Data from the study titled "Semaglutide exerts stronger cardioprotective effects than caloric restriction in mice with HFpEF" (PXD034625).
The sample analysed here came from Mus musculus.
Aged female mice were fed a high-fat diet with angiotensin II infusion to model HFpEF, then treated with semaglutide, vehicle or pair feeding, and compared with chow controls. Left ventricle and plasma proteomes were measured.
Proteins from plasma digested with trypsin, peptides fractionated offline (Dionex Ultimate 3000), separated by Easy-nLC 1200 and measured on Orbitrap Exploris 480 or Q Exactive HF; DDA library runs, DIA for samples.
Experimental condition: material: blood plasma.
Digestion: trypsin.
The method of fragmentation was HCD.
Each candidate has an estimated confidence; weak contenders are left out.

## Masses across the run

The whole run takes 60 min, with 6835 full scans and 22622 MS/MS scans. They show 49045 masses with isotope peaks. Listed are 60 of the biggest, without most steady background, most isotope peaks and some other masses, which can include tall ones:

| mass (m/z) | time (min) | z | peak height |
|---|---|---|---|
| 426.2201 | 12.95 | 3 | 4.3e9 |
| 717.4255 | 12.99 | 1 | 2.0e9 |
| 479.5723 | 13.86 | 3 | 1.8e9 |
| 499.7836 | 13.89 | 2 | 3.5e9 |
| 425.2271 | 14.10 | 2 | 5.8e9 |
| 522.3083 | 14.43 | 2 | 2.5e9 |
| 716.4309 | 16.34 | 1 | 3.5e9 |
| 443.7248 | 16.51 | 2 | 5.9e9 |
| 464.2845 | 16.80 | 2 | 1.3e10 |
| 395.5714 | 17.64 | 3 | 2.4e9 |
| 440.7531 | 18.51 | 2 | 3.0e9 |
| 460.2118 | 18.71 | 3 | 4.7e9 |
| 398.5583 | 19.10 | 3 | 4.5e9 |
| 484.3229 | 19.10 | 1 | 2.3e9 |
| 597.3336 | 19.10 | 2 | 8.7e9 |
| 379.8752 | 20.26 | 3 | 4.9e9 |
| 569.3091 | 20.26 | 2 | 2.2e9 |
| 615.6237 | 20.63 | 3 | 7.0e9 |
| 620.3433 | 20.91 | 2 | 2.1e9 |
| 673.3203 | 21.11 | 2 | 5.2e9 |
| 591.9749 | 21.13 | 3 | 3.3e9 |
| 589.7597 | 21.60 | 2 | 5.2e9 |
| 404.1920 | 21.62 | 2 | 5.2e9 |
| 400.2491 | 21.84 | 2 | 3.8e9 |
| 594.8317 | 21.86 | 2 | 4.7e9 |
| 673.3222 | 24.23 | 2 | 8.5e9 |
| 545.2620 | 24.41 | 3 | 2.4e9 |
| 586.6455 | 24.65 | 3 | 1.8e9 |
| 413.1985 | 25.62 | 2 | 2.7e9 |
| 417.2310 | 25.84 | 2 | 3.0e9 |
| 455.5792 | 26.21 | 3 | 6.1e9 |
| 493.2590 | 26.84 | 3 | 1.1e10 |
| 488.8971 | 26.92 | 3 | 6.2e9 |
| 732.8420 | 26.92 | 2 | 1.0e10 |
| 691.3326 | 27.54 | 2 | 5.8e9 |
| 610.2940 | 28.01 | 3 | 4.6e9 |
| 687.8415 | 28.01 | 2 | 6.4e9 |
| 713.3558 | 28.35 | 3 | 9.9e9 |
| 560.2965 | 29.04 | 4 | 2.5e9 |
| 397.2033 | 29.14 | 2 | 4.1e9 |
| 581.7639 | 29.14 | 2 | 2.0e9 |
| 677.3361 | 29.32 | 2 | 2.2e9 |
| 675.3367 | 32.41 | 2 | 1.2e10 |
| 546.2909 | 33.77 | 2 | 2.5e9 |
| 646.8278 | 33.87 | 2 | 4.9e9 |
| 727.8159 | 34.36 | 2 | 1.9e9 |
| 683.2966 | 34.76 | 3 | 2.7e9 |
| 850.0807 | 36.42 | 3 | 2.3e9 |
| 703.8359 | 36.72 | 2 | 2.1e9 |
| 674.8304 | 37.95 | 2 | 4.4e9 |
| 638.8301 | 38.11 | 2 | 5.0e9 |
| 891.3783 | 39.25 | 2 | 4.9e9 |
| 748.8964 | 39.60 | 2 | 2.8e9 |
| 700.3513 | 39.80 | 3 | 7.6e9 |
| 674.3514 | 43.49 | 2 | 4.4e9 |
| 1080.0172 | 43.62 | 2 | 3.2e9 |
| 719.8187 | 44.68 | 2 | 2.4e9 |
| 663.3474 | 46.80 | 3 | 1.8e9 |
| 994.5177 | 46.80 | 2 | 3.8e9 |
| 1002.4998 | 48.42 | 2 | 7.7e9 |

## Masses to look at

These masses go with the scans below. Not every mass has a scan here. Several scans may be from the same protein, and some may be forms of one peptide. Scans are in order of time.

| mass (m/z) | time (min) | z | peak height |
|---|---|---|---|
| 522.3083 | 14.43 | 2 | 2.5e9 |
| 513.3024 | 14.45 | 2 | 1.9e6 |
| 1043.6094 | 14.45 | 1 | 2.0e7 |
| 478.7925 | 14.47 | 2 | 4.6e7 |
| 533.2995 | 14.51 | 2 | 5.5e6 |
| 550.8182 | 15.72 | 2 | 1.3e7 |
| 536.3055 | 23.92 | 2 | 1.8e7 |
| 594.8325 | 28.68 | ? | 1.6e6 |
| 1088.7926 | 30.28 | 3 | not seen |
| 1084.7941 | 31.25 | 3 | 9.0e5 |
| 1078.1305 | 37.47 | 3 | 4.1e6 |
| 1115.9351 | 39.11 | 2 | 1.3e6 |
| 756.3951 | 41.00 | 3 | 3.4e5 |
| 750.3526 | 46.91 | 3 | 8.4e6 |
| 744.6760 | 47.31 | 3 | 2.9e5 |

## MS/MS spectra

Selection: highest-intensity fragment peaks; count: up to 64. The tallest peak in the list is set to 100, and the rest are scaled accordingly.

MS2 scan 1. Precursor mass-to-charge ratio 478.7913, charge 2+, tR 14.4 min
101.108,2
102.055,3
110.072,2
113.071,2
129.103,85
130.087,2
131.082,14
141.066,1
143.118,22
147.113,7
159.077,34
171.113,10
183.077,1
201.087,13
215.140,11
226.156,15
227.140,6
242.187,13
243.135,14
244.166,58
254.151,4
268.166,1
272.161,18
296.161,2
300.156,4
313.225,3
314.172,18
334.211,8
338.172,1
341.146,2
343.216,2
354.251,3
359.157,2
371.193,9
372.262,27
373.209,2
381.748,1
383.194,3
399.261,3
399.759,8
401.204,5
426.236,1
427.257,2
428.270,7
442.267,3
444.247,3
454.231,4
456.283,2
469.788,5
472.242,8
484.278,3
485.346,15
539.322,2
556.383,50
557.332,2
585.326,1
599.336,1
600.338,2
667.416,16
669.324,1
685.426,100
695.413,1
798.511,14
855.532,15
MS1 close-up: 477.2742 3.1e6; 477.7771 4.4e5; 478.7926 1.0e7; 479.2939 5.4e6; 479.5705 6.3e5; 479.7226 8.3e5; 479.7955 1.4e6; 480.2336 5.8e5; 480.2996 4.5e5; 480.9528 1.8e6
Interpreted peaks: 101.108 = immonium K, 102.055 = immonium E, 129.103 = y_1-H2O, 130.087 = y_1-NH3, 131.082 = a_2, 141.066 = b_2-H2O, 143.118 = internal GI-CO, 147.113 = y_1, 159.077 = b_2, 171.113 = internal GI, 183.077 = internal EA-H2O, 201.087 = internal EA, 215.140 = internal IE-CO, 226.156 = y_2-H2O, 227.140 = y_2-NH3, 242.187 = internal IK, 243.135 = internal IE, 244.166 = y_2, 254.151 = b_3-H2O, 272.161 = b_3, 296.161 = internal IEA-H2O, 300.156 = internal GIE, 313.225 = internal AIK, 314.172 = internal IEA, 334.211 = y_6-H2O++, 343.216 = y_6++, 354.251 = y_3-H2O, 371.193 = internal GIEA, 372.262 = y_3, 373.209 = a_4, 383.194 = b_4-H2O, 399.759 = y_7++, 401.204 = b_4, 427.257 = internal IEAI, 428.270 = y_8++, 442.267 = internal EAIK, 444.247 = a_5, 454.231 = b_5-H2O, 469.788 = precursor-H2O++, 472.242 = b_5, 485.346 = y_4, 556.383 = y_5, 557.332 = a_6, 585.326 = b_6, 667.416 = y_6-H2O, 685.426 = y_6, 695.413 = b_7-H2O, 798.511 = y_7, 855.532 = y_8
Top candidate: TGIEAIKPK
Posterior probability: 0.99
From: Complement factor H (Cfh, P06909)

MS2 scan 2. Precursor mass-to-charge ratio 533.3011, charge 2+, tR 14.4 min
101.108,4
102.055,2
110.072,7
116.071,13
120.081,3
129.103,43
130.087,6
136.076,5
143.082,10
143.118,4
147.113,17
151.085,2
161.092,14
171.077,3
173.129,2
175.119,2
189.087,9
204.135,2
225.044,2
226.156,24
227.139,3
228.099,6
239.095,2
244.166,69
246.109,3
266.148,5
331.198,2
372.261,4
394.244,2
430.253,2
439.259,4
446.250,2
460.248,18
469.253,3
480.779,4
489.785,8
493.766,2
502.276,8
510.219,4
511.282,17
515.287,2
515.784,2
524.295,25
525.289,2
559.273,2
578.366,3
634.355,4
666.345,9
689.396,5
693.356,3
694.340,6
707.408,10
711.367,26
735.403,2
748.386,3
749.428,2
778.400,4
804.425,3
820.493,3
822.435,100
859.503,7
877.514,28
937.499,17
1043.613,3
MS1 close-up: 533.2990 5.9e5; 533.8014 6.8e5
Against scan 1, this peptide measures about 109.02 Da heavier. Shared peaks include that scan's y_1, y_2 and y_3. Moved by the same mass: that scan's b_4 to 510.219 (b_5 here), b_6 to 694.340 (b_7 here).
Interpreted peaks: 101.108 = immonium K, 129.103 = y_1-H2O, 130.087 = y_1-NH3, 147.113 = y_1, 161.092 = a_2, 171.077 = b_2-H2O, 189.087 = b_2, 226.156 = y_2-H2O, 227.139 = y_2-NH3, 228.099 = b_3-H2O, 244.166 = y_2, 246.109 = b_3, 372.261 = y_3, 430.253 = y_8-H2O++, 439.259 = y_8++, 460.248 = b_9++, 480.779 = y_9-H2O++, 489.785 = y_9++, 510.219 = b_5, 524.295 = precursor-H2O++, 666.345 = a_7, 689.396 = y_6-H2O, 694.340 = b_7, 707.408 = y_6, 804.425 = b_8-H2O, 820.493 = y_7, 822.435 = b_8, 859.503 = y_8-H2O, 877.514 = y_8
Top candidate: STGIEAIKPK and a sodium ion in place of a proton (+21.982 Da), position not fixed by the fragments
Posterior probability: 0.90
From: Complement factor H (Cfh, P06909)

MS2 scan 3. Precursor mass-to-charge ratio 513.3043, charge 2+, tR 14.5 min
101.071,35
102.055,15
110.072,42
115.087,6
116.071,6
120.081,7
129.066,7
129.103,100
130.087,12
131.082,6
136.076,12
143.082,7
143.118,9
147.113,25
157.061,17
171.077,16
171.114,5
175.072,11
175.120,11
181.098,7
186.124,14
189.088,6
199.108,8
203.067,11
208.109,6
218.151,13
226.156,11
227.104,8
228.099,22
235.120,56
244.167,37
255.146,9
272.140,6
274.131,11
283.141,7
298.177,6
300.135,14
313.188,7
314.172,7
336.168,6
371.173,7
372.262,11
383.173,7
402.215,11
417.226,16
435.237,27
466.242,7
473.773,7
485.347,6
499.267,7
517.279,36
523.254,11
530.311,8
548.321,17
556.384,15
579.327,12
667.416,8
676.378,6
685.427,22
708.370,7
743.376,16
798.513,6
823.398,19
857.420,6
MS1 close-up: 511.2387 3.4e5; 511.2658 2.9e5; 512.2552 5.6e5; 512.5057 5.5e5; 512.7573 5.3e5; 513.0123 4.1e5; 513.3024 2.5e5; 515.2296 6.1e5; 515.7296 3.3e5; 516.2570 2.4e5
Interpreted peaks: 102.055 = immonium E, 129.103 = y_1-H2O, 130.087 = y_1-NH3, 143.082 = a_2, 147.113 = y_1, 171.077 = b_2, 226.156 = y_2-H2O, 228.099 = b_3, 244.167 = y_2, 314.172 = internal IEA, 372.262 = y_3, 485.347 = y_4, 523.254 = b_6-H2O, 556.384 = y_5, 667.416 = y_6-H2O, 685.427 = y_6, 798.513 = y_7
Top candidate: S[Dehydrated]TGIEAIKPK
Posterior probability: 0.45
Alternative assignments: ST[Dehydrated]GIEAIKPK (confidence 0.40)
Localization is not certain.
From: Complement factor H (Cfh, P06909)

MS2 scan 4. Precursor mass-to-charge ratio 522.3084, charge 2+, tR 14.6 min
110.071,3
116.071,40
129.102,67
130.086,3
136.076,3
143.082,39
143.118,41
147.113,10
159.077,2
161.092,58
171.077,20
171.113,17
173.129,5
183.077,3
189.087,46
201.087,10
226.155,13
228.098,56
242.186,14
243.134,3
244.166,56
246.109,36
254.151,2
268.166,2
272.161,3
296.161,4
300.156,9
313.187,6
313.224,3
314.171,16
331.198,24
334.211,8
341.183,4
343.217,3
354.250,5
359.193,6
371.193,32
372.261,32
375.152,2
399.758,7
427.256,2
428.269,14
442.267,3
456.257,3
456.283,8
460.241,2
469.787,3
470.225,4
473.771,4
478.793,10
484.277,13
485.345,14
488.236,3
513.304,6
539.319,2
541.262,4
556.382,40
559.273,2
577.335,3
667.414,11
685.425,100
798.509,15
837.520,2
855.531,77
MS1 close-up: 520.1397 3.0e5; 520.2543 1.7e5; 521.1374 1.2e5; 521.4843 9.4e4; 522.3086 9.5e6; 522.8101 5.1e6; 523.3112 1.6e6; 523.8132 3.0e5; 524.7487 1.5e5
Against scan 2, the neutral mass is about 21.99 Da lighter. Shared peaks include scan 2's b_2, b_3, y_1, y_2 and y_3. Moved by the same mass, divided by the ion's charge: that scan's b_5 to 488.236, y_6 to 685.425, y_7 to 798.509, y_8 to 855.531, y_8++ to 428.269.
Interpreted peaks: 129.102 = y_1-H2O, 130.086 = y_1-NH3, 143.118 = internal GI-CO, 147.113 = y_1, 159.077 = internal TG, 161.092 = a_2, 171.077 = b_2-H2O, 171.113 = internal GI, 183.077 = internal EA-H2O, 189.087 = b_2, 201.087 = internal EA, 226.155 = y_2-H2O, 228.098 = b_3-H2O, 242.186 = internal IK, 243.134 = internal IE, 244.166 = y_2, 246.109 = b_3, 254.151 = internal TGI-H2O, 272.161 = internal TGI, 296.161 = internal IEA-H2O, 300.156 = internal GIE, 313.224 = internal AIK, 314.171 = internal IEA, 331.198 = a_4, 334.211 = y_6-H2O++, 341.183 = b_4-H2O, 343.217 = y_6++, 354.250 = y_3-H2O, 359.193 = b_4, 371.193 = internal GIEA, 372.261 = y_3, 399.758 = y_7++, 427.256 = internal IEAI, 428.269 = y_8++, 442.267 = internal EAIK, 460.241 = a_5, 469.787 = y_9-H2O++, 470.225 = b_5-H2O, 478.793 = y_9++, 485.345 = y_4, 488.236 = b_5, 513.304 = precursor-H2O++, 541.262 = b_6-H2O, 556.382 = y_5, 559.273 = b_6, 667.414 = y_6-H2O, 685.425 = y_6, 798.509 = y_7, 837.520 = y_8-H2O, 855.531 = y_8
Top candidate: STGIEAIKPK
Posterior probability: 0.99
From: Complement factor H (Cfh, P06909)

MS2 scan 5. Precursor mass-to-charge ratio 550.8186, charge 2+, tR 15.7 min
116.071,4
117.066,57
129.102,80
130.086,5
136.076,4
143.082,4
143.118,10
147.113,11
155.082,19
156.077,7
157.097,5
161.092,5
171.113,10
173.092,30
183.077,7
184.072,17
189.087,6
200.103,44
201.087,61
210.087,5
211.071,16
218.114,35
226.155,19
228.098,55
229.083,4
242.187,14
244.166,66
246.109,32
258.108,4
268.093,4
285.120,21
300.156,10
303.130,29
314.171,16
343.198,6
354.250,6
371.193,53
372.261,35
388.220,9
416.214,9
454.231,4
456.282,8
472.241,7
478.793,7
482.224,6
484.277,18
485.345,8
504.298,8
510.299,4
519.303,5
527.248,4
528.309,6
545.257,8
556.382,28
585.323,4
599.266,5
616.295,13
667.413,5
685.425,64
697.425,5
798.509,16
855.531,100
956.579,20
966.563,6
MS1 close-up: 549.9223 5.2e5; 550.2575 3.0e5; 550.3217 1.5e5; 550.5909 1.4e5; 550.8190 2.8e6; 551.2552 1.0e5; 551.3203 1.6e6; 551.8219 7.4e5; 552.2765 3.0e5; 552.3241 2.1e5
Compared with scan 4, the neutral mass is about 57.02 Da heavier. The peaks in common include that scan's y_2, y_3, y_4, y_5, y_6, y_7, y_8 and y_9++. Moved by the same mass: scan 4's b_2 to 246.109, b_3 to 303.130, b_4 to 416.214, b_5 to 545.257, b_6 to 616.295.
Interpreted peaks: 117.066 = a_1, 129.102 = y_1-H2O, 130.086 = y_1-NH3, 143.118 = internal GI-CO, 147.113 = y_1, 171.113 = internal GI, 173.092 = internal EA-CO, 183.077 = internal EA-H2O, 201.087 = internal EA, 218.114 = a_2, 226.155 = y_2-H2O, 228.098 = b_2-H2O, 242.187 = internal IK, 244.166 = y_2, 246.109 = b_2, 285.120 = b_3-H2O, 300.156 = internal GIE, 303.130 = b_3, 314.171 = internal IEA, 354.250 = y_3-H2O, 371.193 = internal GIEA, 372.261 = y_3, 388.220 = a_4, 416.214 = b_4, 478.793 = y_9++, 485.345 = y_4, 527.248 = b_5-H2O, 545.257 = b_5, 556.382 = y_5, 616.295 = b_6, 667.413 = y_6-H2O, 685.425 = y_6, 798.509 = y_7, 855.531 = y_8, 956.579 = y_9
Top candidate: [Carbamidomethyl]-STGIEAIKPK
Posterior probability: 0.85
From: Complement factor H (Cfh, P06909)

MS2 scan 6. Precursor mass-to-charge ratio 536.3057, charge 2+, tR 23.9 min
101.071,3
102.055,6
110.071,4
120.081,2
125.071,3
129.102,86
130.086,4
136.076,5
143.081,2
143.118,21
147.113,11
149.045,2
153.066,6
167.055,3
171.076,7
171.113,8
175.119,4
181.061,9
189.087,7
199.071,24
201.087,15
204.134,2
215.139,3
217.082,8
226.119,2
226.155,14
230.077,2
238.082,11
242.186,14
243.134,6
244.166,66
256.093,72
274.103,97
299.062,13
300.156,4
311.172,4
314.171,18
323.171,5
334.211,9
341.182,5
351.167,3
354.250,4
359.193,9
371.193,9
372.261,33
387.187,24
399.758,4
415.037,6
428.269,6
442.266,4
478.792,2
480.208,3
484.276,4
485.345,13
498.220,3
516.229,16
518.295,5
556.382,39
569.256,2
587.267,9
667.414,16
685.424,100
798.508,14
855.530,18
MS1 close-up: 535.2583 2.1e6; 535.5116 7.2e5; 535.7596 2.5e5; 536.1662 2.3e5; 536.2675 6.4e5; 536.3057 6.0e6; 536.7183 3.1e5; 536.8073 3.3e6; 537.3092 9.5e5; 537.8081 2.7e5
Relative to scan 4, this peptide measures about 27.99 Da heavier. The peaks in common include that scan's y_4, y_5, y_6, y_7, y_7++, y_8, y_8++ and y_9++. Moved by the same mass: scan 4's b_2 to 217.082, b_3 to 274.103, b_4 to 387.187, b_5 to 516.229, b_6 to 587.267.
Interpreted peaks: 102.055 = immonium E, 129.102 = y_1-H2O, 130.086 = y_1-NH3, 143.118 = internal GI-CO, 147.113 = y_1, 171.113 = internal GI, 189.087 = a_2, 199.071 = b_2-H2O, 201.087 = internal EA, 215.139 = internal IE-CO, 217.082 = b_2, 226.155 = y_2-H2O, 242.186 = internal IK, 243.134 = internal IE, 244.166 = y_2, 256.093 = b_3-H2O, 274.103 = b_3, 300.156 = internal GIE, 314.171 = internal IEA, 334.211 = y_6-H2O++, 354.250 = y_3-H2O, 359.193 = a_4, 371.193 = internal GIEA, 372.261 = y_3, 387.187 = b_4, 399.758 = y_7++, 428.269 = y_8++, 442.266 = internal EAIK, 478.792 = y_9++, 485.345 = y_4, 498.220 = b_5-H2O, 516.229 = b_5, 556.382 = y_5, 569.256 = b_6-H2O, 587.267 = b_6, 667.414 = y_6-H2O, 685.424 = y_6, 798.508 = y_7, 855.530 = y_8
Top candidate: [Formyl]-STGIEAIKPK
Posterior probability: 0.90
From: Complement factor H (Cfh, P06909)

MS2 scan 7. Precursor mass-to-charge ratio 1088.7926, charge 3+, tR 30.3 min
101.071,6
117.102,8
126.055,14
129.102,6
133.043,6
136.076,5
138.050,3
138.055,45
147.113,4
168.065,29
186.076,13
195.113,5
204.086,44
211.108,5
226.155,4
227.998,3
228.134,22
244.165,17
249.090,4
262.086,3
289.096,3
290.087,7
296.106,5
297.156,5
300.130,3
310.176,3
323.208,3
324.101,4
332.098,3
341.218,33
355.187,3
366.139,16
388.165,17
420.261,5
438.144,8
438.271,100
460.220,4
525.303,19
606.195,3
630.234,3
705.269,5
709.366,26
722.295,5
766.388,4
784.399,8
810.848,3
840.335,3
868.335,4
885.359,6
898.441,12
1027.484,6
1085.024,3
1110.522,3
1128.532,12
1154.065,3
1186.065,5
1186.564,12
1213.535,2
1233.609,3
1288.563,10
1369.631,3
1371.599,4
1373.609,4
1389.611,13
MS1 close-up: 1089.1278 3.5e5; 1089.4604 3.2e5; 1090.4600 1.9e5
Interpreted peaks: 101.071 = immonium Q, 129.102 = y_1-H2O, 133.043 = immonium C(cam), 136.076 = immonium Y, 147.113 = y_1, 195.113 = internal PP, 211.108 = b_2-NH3, 226.155 = y_2-H2O, 228.134 = b_2, 244.165 = y_2, 249.090 = internal TM[Oxidation], 262.086 = internal TC[Carbamidomethyl], 289.096 = internal QC[Carbamidomethyl], 296.106 = internal C[Carbamidomethyl]Y-CO, 300.130 = internal QNG, 323.208 = y_3-H2O, 324.101 = internal C[Carbamidomethyl]Y, 341.218 = y_3, 355.187 = y_6-H2O++, 388.165 = b_3, 420.261 = y_4-H2O, 438.144 = internal C[Carbamidomethyl]YN, 438.271 = y_4, 525.303 = y_5, 705.269 = b_6-NH3, 709.366 = y_6-H2O, 722.295 = b_6, 766.388 = y_7-H2O, 784.399 = y_7, 868.335 = b_7-NH3, 885.359 = b_7, 898.441 = y_8, 1027.484 = y_9, 1110.522 = y_10-H2O, 1128.532 = y_10, 1213.535 = b_10, 1288.563 = y_11, 1371.599 = y_12-H2O, 1389.611 = y_12
Top candidate: VQC[Carbamidomethyl]YNGYSLQNGQDTM[Oxidation]TC[Carbamidomethyl]TENGW[Oxidation]SPPPK
Posterior probability: 0.75
From: Complement factor H (Cfh, P06909), if the peptide is right

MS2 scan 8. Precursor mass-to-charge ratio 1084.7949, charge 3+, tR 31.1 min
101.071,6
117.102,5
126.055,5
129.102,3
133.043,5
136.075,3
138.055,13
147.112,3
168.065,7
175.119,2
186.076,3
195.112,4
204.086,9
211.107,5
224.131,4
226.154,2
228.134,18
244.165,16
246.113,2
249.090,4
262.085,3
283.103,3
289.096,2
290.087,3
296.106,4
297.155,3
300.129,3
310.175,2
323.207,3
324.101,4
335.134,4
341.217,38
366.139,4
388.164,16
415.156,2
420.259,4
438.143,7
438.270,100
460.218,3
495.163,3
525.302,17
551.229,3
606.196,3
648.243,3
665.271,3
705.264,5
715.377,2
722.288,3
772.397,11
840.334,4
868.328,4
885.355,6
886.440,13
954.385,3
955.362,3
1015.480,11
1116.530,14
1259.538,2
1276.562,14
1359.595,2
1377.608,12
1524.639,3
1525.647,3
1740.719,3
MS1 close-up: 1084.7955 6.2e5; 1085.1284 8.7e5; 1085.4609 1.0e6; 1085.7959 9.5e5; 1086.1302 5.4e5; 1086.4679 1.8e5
Interpreted peaks: 101.071 = immonium Q, 129.102 = y_1-H2O, 133.043 = immonium C(cam), 136.075 = immonium Y, 147.112 = y_1, 195.112 = internal PP, 211.107 = b_2-NH3, 226.154 = y_2-H2O, 228.134 = b_2, 244.165 = y_2, 249.090 = internal TM[Oxidation], 262.085 = internal TC[Carbamidomethyl], 289.096 = internal QC[Carbamidomethyl], 296.106 = internal C[Carbamidomethyl]Y-CO, 300.129 = internal QNG, 323.207 = y_3-H2O, 324.101 = internal C[Carbamidomethyl]Y, 335.134 = internal YNG, 341.217 = y_3, 388.164 = b_3, 415.156 = internal NGQD, 420.259 = y_4-H2O, 438.143 = internal C[Carbamidomethyl]YN, 438.270 = y_4, 495.163 = internal C[Carbamidomethyl]YNG, 525.302 = y_5, 551.229 = b_4, 648.243 = b_5-NH3, 665.271 = b_5, 705.264 = b_6-NH3, 715.377 = y_6, 722.288 = b_6, 772.397 = y_7, 868.328 = b_7-NH3, 885.355 = b_7, 886.440 = y_8, 955.362 = b_8-NH3, 1015.480 = y_9, 1116.530 = y_10, 1259.538 = y_11-NH3, 1276.562 = y_11, 1359.595 = y_12-H2O, 1377.608 = y_12, 1524.639 = y_13, 1525.647 = y_13 M+1, 1740.719 = y_15
Top candidate: VQC[Carbamidomethyl]YNGYSLQNGQDTM[Oxidation]TC[Carbamidomethyl]TENGW[Trp->Kynurenin]SPPPK
Posterior probability: 0.90
From: Complement factor H (Cfh, P06909)

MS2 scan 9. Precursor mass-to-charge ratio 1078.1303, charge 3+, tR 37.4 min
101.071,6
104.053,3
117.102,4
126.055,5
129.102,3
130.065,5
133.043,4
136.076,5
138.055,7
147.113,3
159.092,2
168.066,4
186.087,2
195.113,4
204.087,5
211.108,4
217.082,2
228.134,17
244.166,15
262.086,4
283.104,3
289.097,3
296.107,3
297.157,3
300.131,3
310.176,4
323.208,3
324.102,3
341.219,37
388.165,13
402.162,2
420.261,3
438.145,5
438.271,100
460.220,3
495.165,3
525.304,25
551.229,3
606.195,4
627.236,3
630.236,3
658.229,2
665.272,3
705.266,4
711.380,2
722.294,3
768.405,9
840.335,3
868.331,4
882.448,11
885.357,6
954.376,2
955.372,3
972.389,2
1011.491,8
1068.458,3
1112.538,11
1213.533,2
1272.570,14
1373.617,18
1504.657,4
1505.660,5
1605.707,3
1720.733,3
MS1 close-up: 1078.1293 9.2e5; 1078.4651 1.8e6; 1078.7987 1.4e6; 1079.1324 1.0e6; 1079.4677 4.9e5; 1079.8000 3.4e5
Compared with scan 8, this peptide measures about 19.99 Da lighter. The peaks in common include scan 8's b_5, b_6, b_7, y_1, y_2, y_3, y_4 and y_5. Shifted by that mass: that scan's y_13 to 1504.657, y_15 to 1720.733.
Interpreted peaks: 101.071 = immonium Q, 104.053 = immonium M, 129.102 = y_1-H2O, 133.043 = immonium C(cam), 136.076 = immonium Y, 147.113 = y_1, 159.092 = immonium W, 186.087 = internal GQ, 195.113 = internal PP, 211.108 = b_2-NH3, 217.082 = internal DT, 228.134 = b_2, 244.166 = y_2, 262.086 = internal TC[Carbamidomethyl], 289.097 = internal QC[Carbamidomethyl], 296.107 = internal C[Carbamidomethyl]Y-CO, 300.131 = internal QNG, 323.208 = y_3-H2O, 324.102 = internal C[Carbamidomethyl]Y, 341.219 = y_3, 388.165 = b_3, 402.162 = internal GQDT, 420.261 = y_4-H2O, 438.145 = internal C[Carbamidomethyl]YN, 438.271 = y_4, 495.165 = internal C[Carbamidomethyl]YNG, 525.304 = y_5, 551.229 = b_4, 665.272 = b_5, 705.266 = b_6-NH3, 711.380 = y_6, 722.294 = b_6, 768.405 = y_7, 868.331 = b_7-NH3, 882.448 = y_8, 885.357 = b_7, 954.376 = b_8-H2O, 972.389 = b_8, 1011.491 = y_9, 1112.538 = y_10, 1213.533 = b_10, 1272.570 = y_11, 1373.617 = y_12, 1504.657 = y_13, 1505.660 = y_13 M+1, 1605.707 = y_14, 1720.733 = y_15
Top candidate: VQC[Carbamidomethyl]YNGYSLQNGQDTMTC[Carbamidomethyl]TENGWSPPPK
Posterior probability: 0.99
From: Complement factor H (Cfh, P06909)

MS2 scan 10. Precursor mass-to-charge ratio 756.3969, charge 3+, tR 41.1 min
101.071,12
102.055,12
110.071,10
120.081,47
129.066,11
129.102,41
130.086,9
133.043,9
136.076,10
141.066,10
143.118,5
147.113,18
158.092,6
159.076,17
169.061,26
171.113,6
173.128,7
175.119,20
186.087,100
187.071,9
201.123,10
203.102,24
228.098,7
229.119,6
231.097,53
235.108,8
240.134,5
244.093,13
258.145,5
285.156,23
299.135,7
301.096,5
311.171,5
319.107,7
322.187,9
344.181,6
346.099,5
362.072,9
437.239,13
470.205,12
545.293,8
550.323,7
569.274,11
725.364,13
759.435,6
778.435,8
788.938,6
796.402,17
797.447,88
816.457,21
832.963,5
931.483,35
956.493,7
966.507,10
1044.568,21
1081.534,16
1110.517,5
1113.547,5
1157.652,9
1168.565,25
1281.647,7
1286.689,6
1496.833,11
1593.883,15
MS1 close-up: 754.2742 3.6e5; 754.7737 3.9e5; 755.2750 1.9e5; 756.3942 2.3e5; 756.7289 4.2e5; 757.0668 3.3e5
Interpreted peaks: 101.071 = immonium Q, 102.055 = immonium E, 129.066 = internal GA, 129.102 = y_1-H2O, 130.086 = y_1-NH3, 133.043 = immonium C(cam), 141.066 = internal AS-H2O, 143.118 = internal VA-CO, 147.113 = y_1, 158.092 = a_2, 159.076 = internal AS, 169.061 = b_2-NH3, 171.113 = internal VA, 186.087 = b_2, 187.071 = internal GE, 201.123 = internal LN[Deamidated]-CO, 229.119 = internal LN[Deamidated], 240.134 = internal VAS-H2O, 258.145 = internal VAS, 285.156 = b_3, 301.096 = internal ASC[Carbamidomethyl]-H2O, 319.107 = internal ASC[Carbamidomethyl], 437.239 = internal PPLE, 550.323 = internal PPLEI, 759.435 = y_7, 788.938 = y_15-NH3++, 797.447 = y_15++, 816.457 = y_8, 832.963 = y_16++, 931.483 = y_9, 956.493 = y_18++, 1044.568 = y_10, 1110.517 = b_11, 1157.652 = y_11, 1286.689 = y_12, 1496.833 = y_14, 1593.883 = y_15
Top candidate: GQVASC[Carbamidomethyl]APPLEILN[Deamidated]GEINGAKK
Posterior probability: 0.99
From: Complement factor H (Cfh, P06909)

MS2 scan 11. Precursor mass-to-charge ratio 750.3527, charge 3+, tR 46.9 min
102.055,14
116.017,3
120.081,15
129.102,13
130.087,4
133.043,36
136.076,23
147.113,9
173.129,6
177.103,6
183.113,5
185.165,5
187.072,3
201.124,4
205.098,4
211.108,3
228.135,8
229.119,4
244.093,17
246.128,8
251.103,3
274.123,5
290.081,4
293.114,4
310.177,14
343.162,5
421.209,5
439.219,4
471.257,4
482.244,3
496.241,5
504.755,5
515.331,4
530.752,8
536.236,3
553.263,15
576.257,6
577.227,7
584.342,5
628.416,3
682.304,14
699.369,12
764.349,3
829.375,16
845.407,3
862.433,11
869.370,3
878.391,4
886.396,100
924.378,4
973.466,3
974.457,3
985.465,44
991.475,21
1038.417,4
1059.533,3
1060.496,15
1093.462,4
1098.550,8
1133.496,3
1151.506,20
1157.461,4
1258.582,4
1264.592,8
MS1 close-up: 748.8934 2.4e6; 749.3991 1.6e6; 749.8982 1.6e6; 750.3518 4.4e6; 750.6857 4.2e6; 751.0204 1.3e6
Interpreted peaks: 102.055 = immonium E, 120.081 = immonium F, 129.102 = y_1-H2O, 130.087 = y_1-NH3, 133.043 = immonium C(cam), 136.076 = immonium Y, 147.113 = y_1, 177.103 = internal GF-CO, 201.124 = internal LD-CO, 205.098 = internal GF, 211.108 = b_2-NH3, 228.135 = b_2, 229.119 = internal LD, 244.093 = internal EN, 246.128 = internal C[Carbamidomethyl]L-CO, 274.123 = internal C[Carbamidomethyl]L, 290.081 = internal EC[Carbamidomethyl], 293.114 = internal YE, 310.177 = y_2, 343.162 = b_3, 421.209 = y_3-H2O, 439.219 = y_3, 471.257 = b_4, 496.241 = b_8++, 536.236 = y_4-NH3, 553.263 = y_4, 576.257 = b_9++, 584.342 = b_5, 682.304 = y_5, 699.369 = b_6, 829.375 = y_6, 845.407 = b_7-NH3, 862.433 = b_7, 869.370 = y_7-NH3, 886.396 = y_7, 973.466 = b_8-H2O, 974.457 = b_8-NH3, 985.465 = y_8, 991.475 = b_8, 1098.550 = y_9, 1133.496 = b_9-H2O, 1151.506 = b_9, 1258.582 = y_10, 1264.592 = b_10
Top candidate: LNDKLDYEC[Carbamidomethyl]LVGFENEYK
Posterior probability: 0.99
From: Complement factor H (Cfh, P06909)

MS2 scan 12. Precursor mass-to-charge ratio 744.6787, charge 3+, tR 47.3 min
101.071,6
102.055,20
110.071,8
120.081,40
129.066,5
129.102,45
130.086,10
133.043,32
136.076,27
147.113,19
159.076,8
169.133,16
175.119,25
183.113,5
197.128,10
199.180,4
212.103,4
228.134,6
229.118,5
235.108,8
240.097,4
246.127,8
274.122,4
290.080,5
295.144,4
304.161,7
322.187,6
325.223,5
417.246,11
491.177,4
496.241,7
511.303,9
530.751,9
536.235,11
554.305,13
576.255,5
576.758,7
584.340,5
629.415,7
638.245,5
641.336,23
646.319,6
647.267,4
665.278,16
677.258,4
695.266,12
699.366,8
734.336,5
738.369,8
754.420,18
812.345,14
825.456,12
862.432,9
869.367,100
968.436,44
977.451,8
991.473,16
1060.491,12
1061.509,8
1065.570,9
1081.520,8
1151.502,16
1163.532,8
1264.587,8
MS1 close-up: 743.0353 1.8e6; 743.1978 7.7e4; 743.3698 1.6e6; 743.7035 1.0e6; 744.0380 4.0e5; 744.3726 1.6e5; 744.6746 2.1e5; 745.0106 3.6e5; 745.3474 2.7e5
Compared with scan 11, the neutral mass is about 17.02 Da lighter. Shared peaks include scan 11's b_6, b_7, b_8, b_8++, b_9, b_9++, b_10 and y_1. Moved by the same mass: that scan's y_4 to 536.235, y_5 to 665.278, y_6 to 812.345, y_7 to 869.367, y_8 to 968.436.
Interpreted peaks: 102.055 = immonium E, 120.081 = immonium F, 129.102 = y_1-H2O, 130.086 = y_1-NH3, 133.043 = immonium C(cam), 136.076 = immonium Y, 147.113 = y_1, 228.134 = b_2, 229.118 = internal LD, 246.127 = internal C[Carbamidomethyl]L-CO, 274.122 = internal C[Carbamidomethyl]L, 290.080 = internal EC[Carbamidomethyl], 417.246 = internal LVGF, 496.241 = b_8++, 536.235 = y_4, 576.255 = b_9++, 576.758 = b_9++ M+1, 584.340 = b_5, 647.267 = y_5-H2O, 665.278 = y_5, 699.366 = b_6, 812.345 = y_6, 862.432 = b_7, 869.367 = y_7, 968.436 = y_8, 991.473 = b_8, 1081.520 = y_9, 1151.502 = b_9, 1264.587 = b_10
Top candidate: LNDKLDYEC[Carbamidomethyl]LVGFEN[Ammonia-loss]EYK
Posterior probability: 0.70
From: Complement factor H (Cfh, P06909), if the peptide is right

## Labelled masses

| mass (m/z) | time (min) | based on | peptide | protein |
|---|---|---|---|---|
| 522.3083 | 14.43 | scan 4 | STGIEAIKPK | Cfh |
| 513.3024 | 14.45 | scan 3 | S[Dehydrated]TGIEAIKPK (site uncertain) | Cfh |
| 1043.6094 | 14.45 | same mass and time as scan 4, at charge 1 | STGIEAIKPK | Cfh |
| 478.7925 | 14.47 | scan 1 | TGIEAIKPK | Cfh |
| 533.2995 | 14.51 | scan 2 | STGIEAIKPK plus a sodium ion in place of a proton (+21.982 Da), site not determined | Cfh |
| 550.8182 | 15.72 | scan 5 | [Carbamidomethyl]-STGIEAIKPK | Cfh |
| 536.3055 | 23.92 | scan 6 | [Formyl]-STGIEAIKPK | Cfh |
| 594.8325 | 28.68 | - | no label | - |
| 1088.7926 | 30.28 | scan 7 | VQC[Carbamidomethyl]YNGYSLQNGQDTM[Oxidation]TC[Carbamidomethyl]TENGW[Oxidation]SPPPK (uncertain) | Cfh, if the peptide is right |
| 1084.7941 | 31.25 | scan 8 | VQC[Carbamidomethyl]YNGYSLQNGQDTM[Oxidation]TC[Carbamidomethyl]TENGW[Trp->Kynurenin]SPPPK | Cfh |
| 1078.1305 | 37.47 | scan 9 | VQC[Carbamidomethyl]YNGYSLQNGQDTMTC[Carbamidomethyl]TENGWSPPPK | Cfh |
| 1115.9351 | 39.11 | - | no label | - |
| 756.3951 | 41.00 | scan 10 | GQVASC[Carbamidomethyl]APPLEILN[Deamidated]GEINGAKK | Cfh |
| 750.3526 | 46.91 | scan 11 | LNDKLDYEC[Carbamidomethyl]LVGFENEYK | Cfh |
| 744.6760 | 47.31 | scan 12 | LNDKLDYEC[Carbamidomethyl]LVGFEN[Ammonia-loss]EYK (uncertain) | Cfh, if the peptide is right |

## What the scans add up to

- Scans 1, 2, 3, 4, 5, 6, 8, 9, 10 and 11: 5 peptides of Complement factor H (Cfh, P06909). These scans cover residues 414-441, 528-545, 624-645 and 757-766 of its 1234 residues. Scans 7 and 12 may belong here too.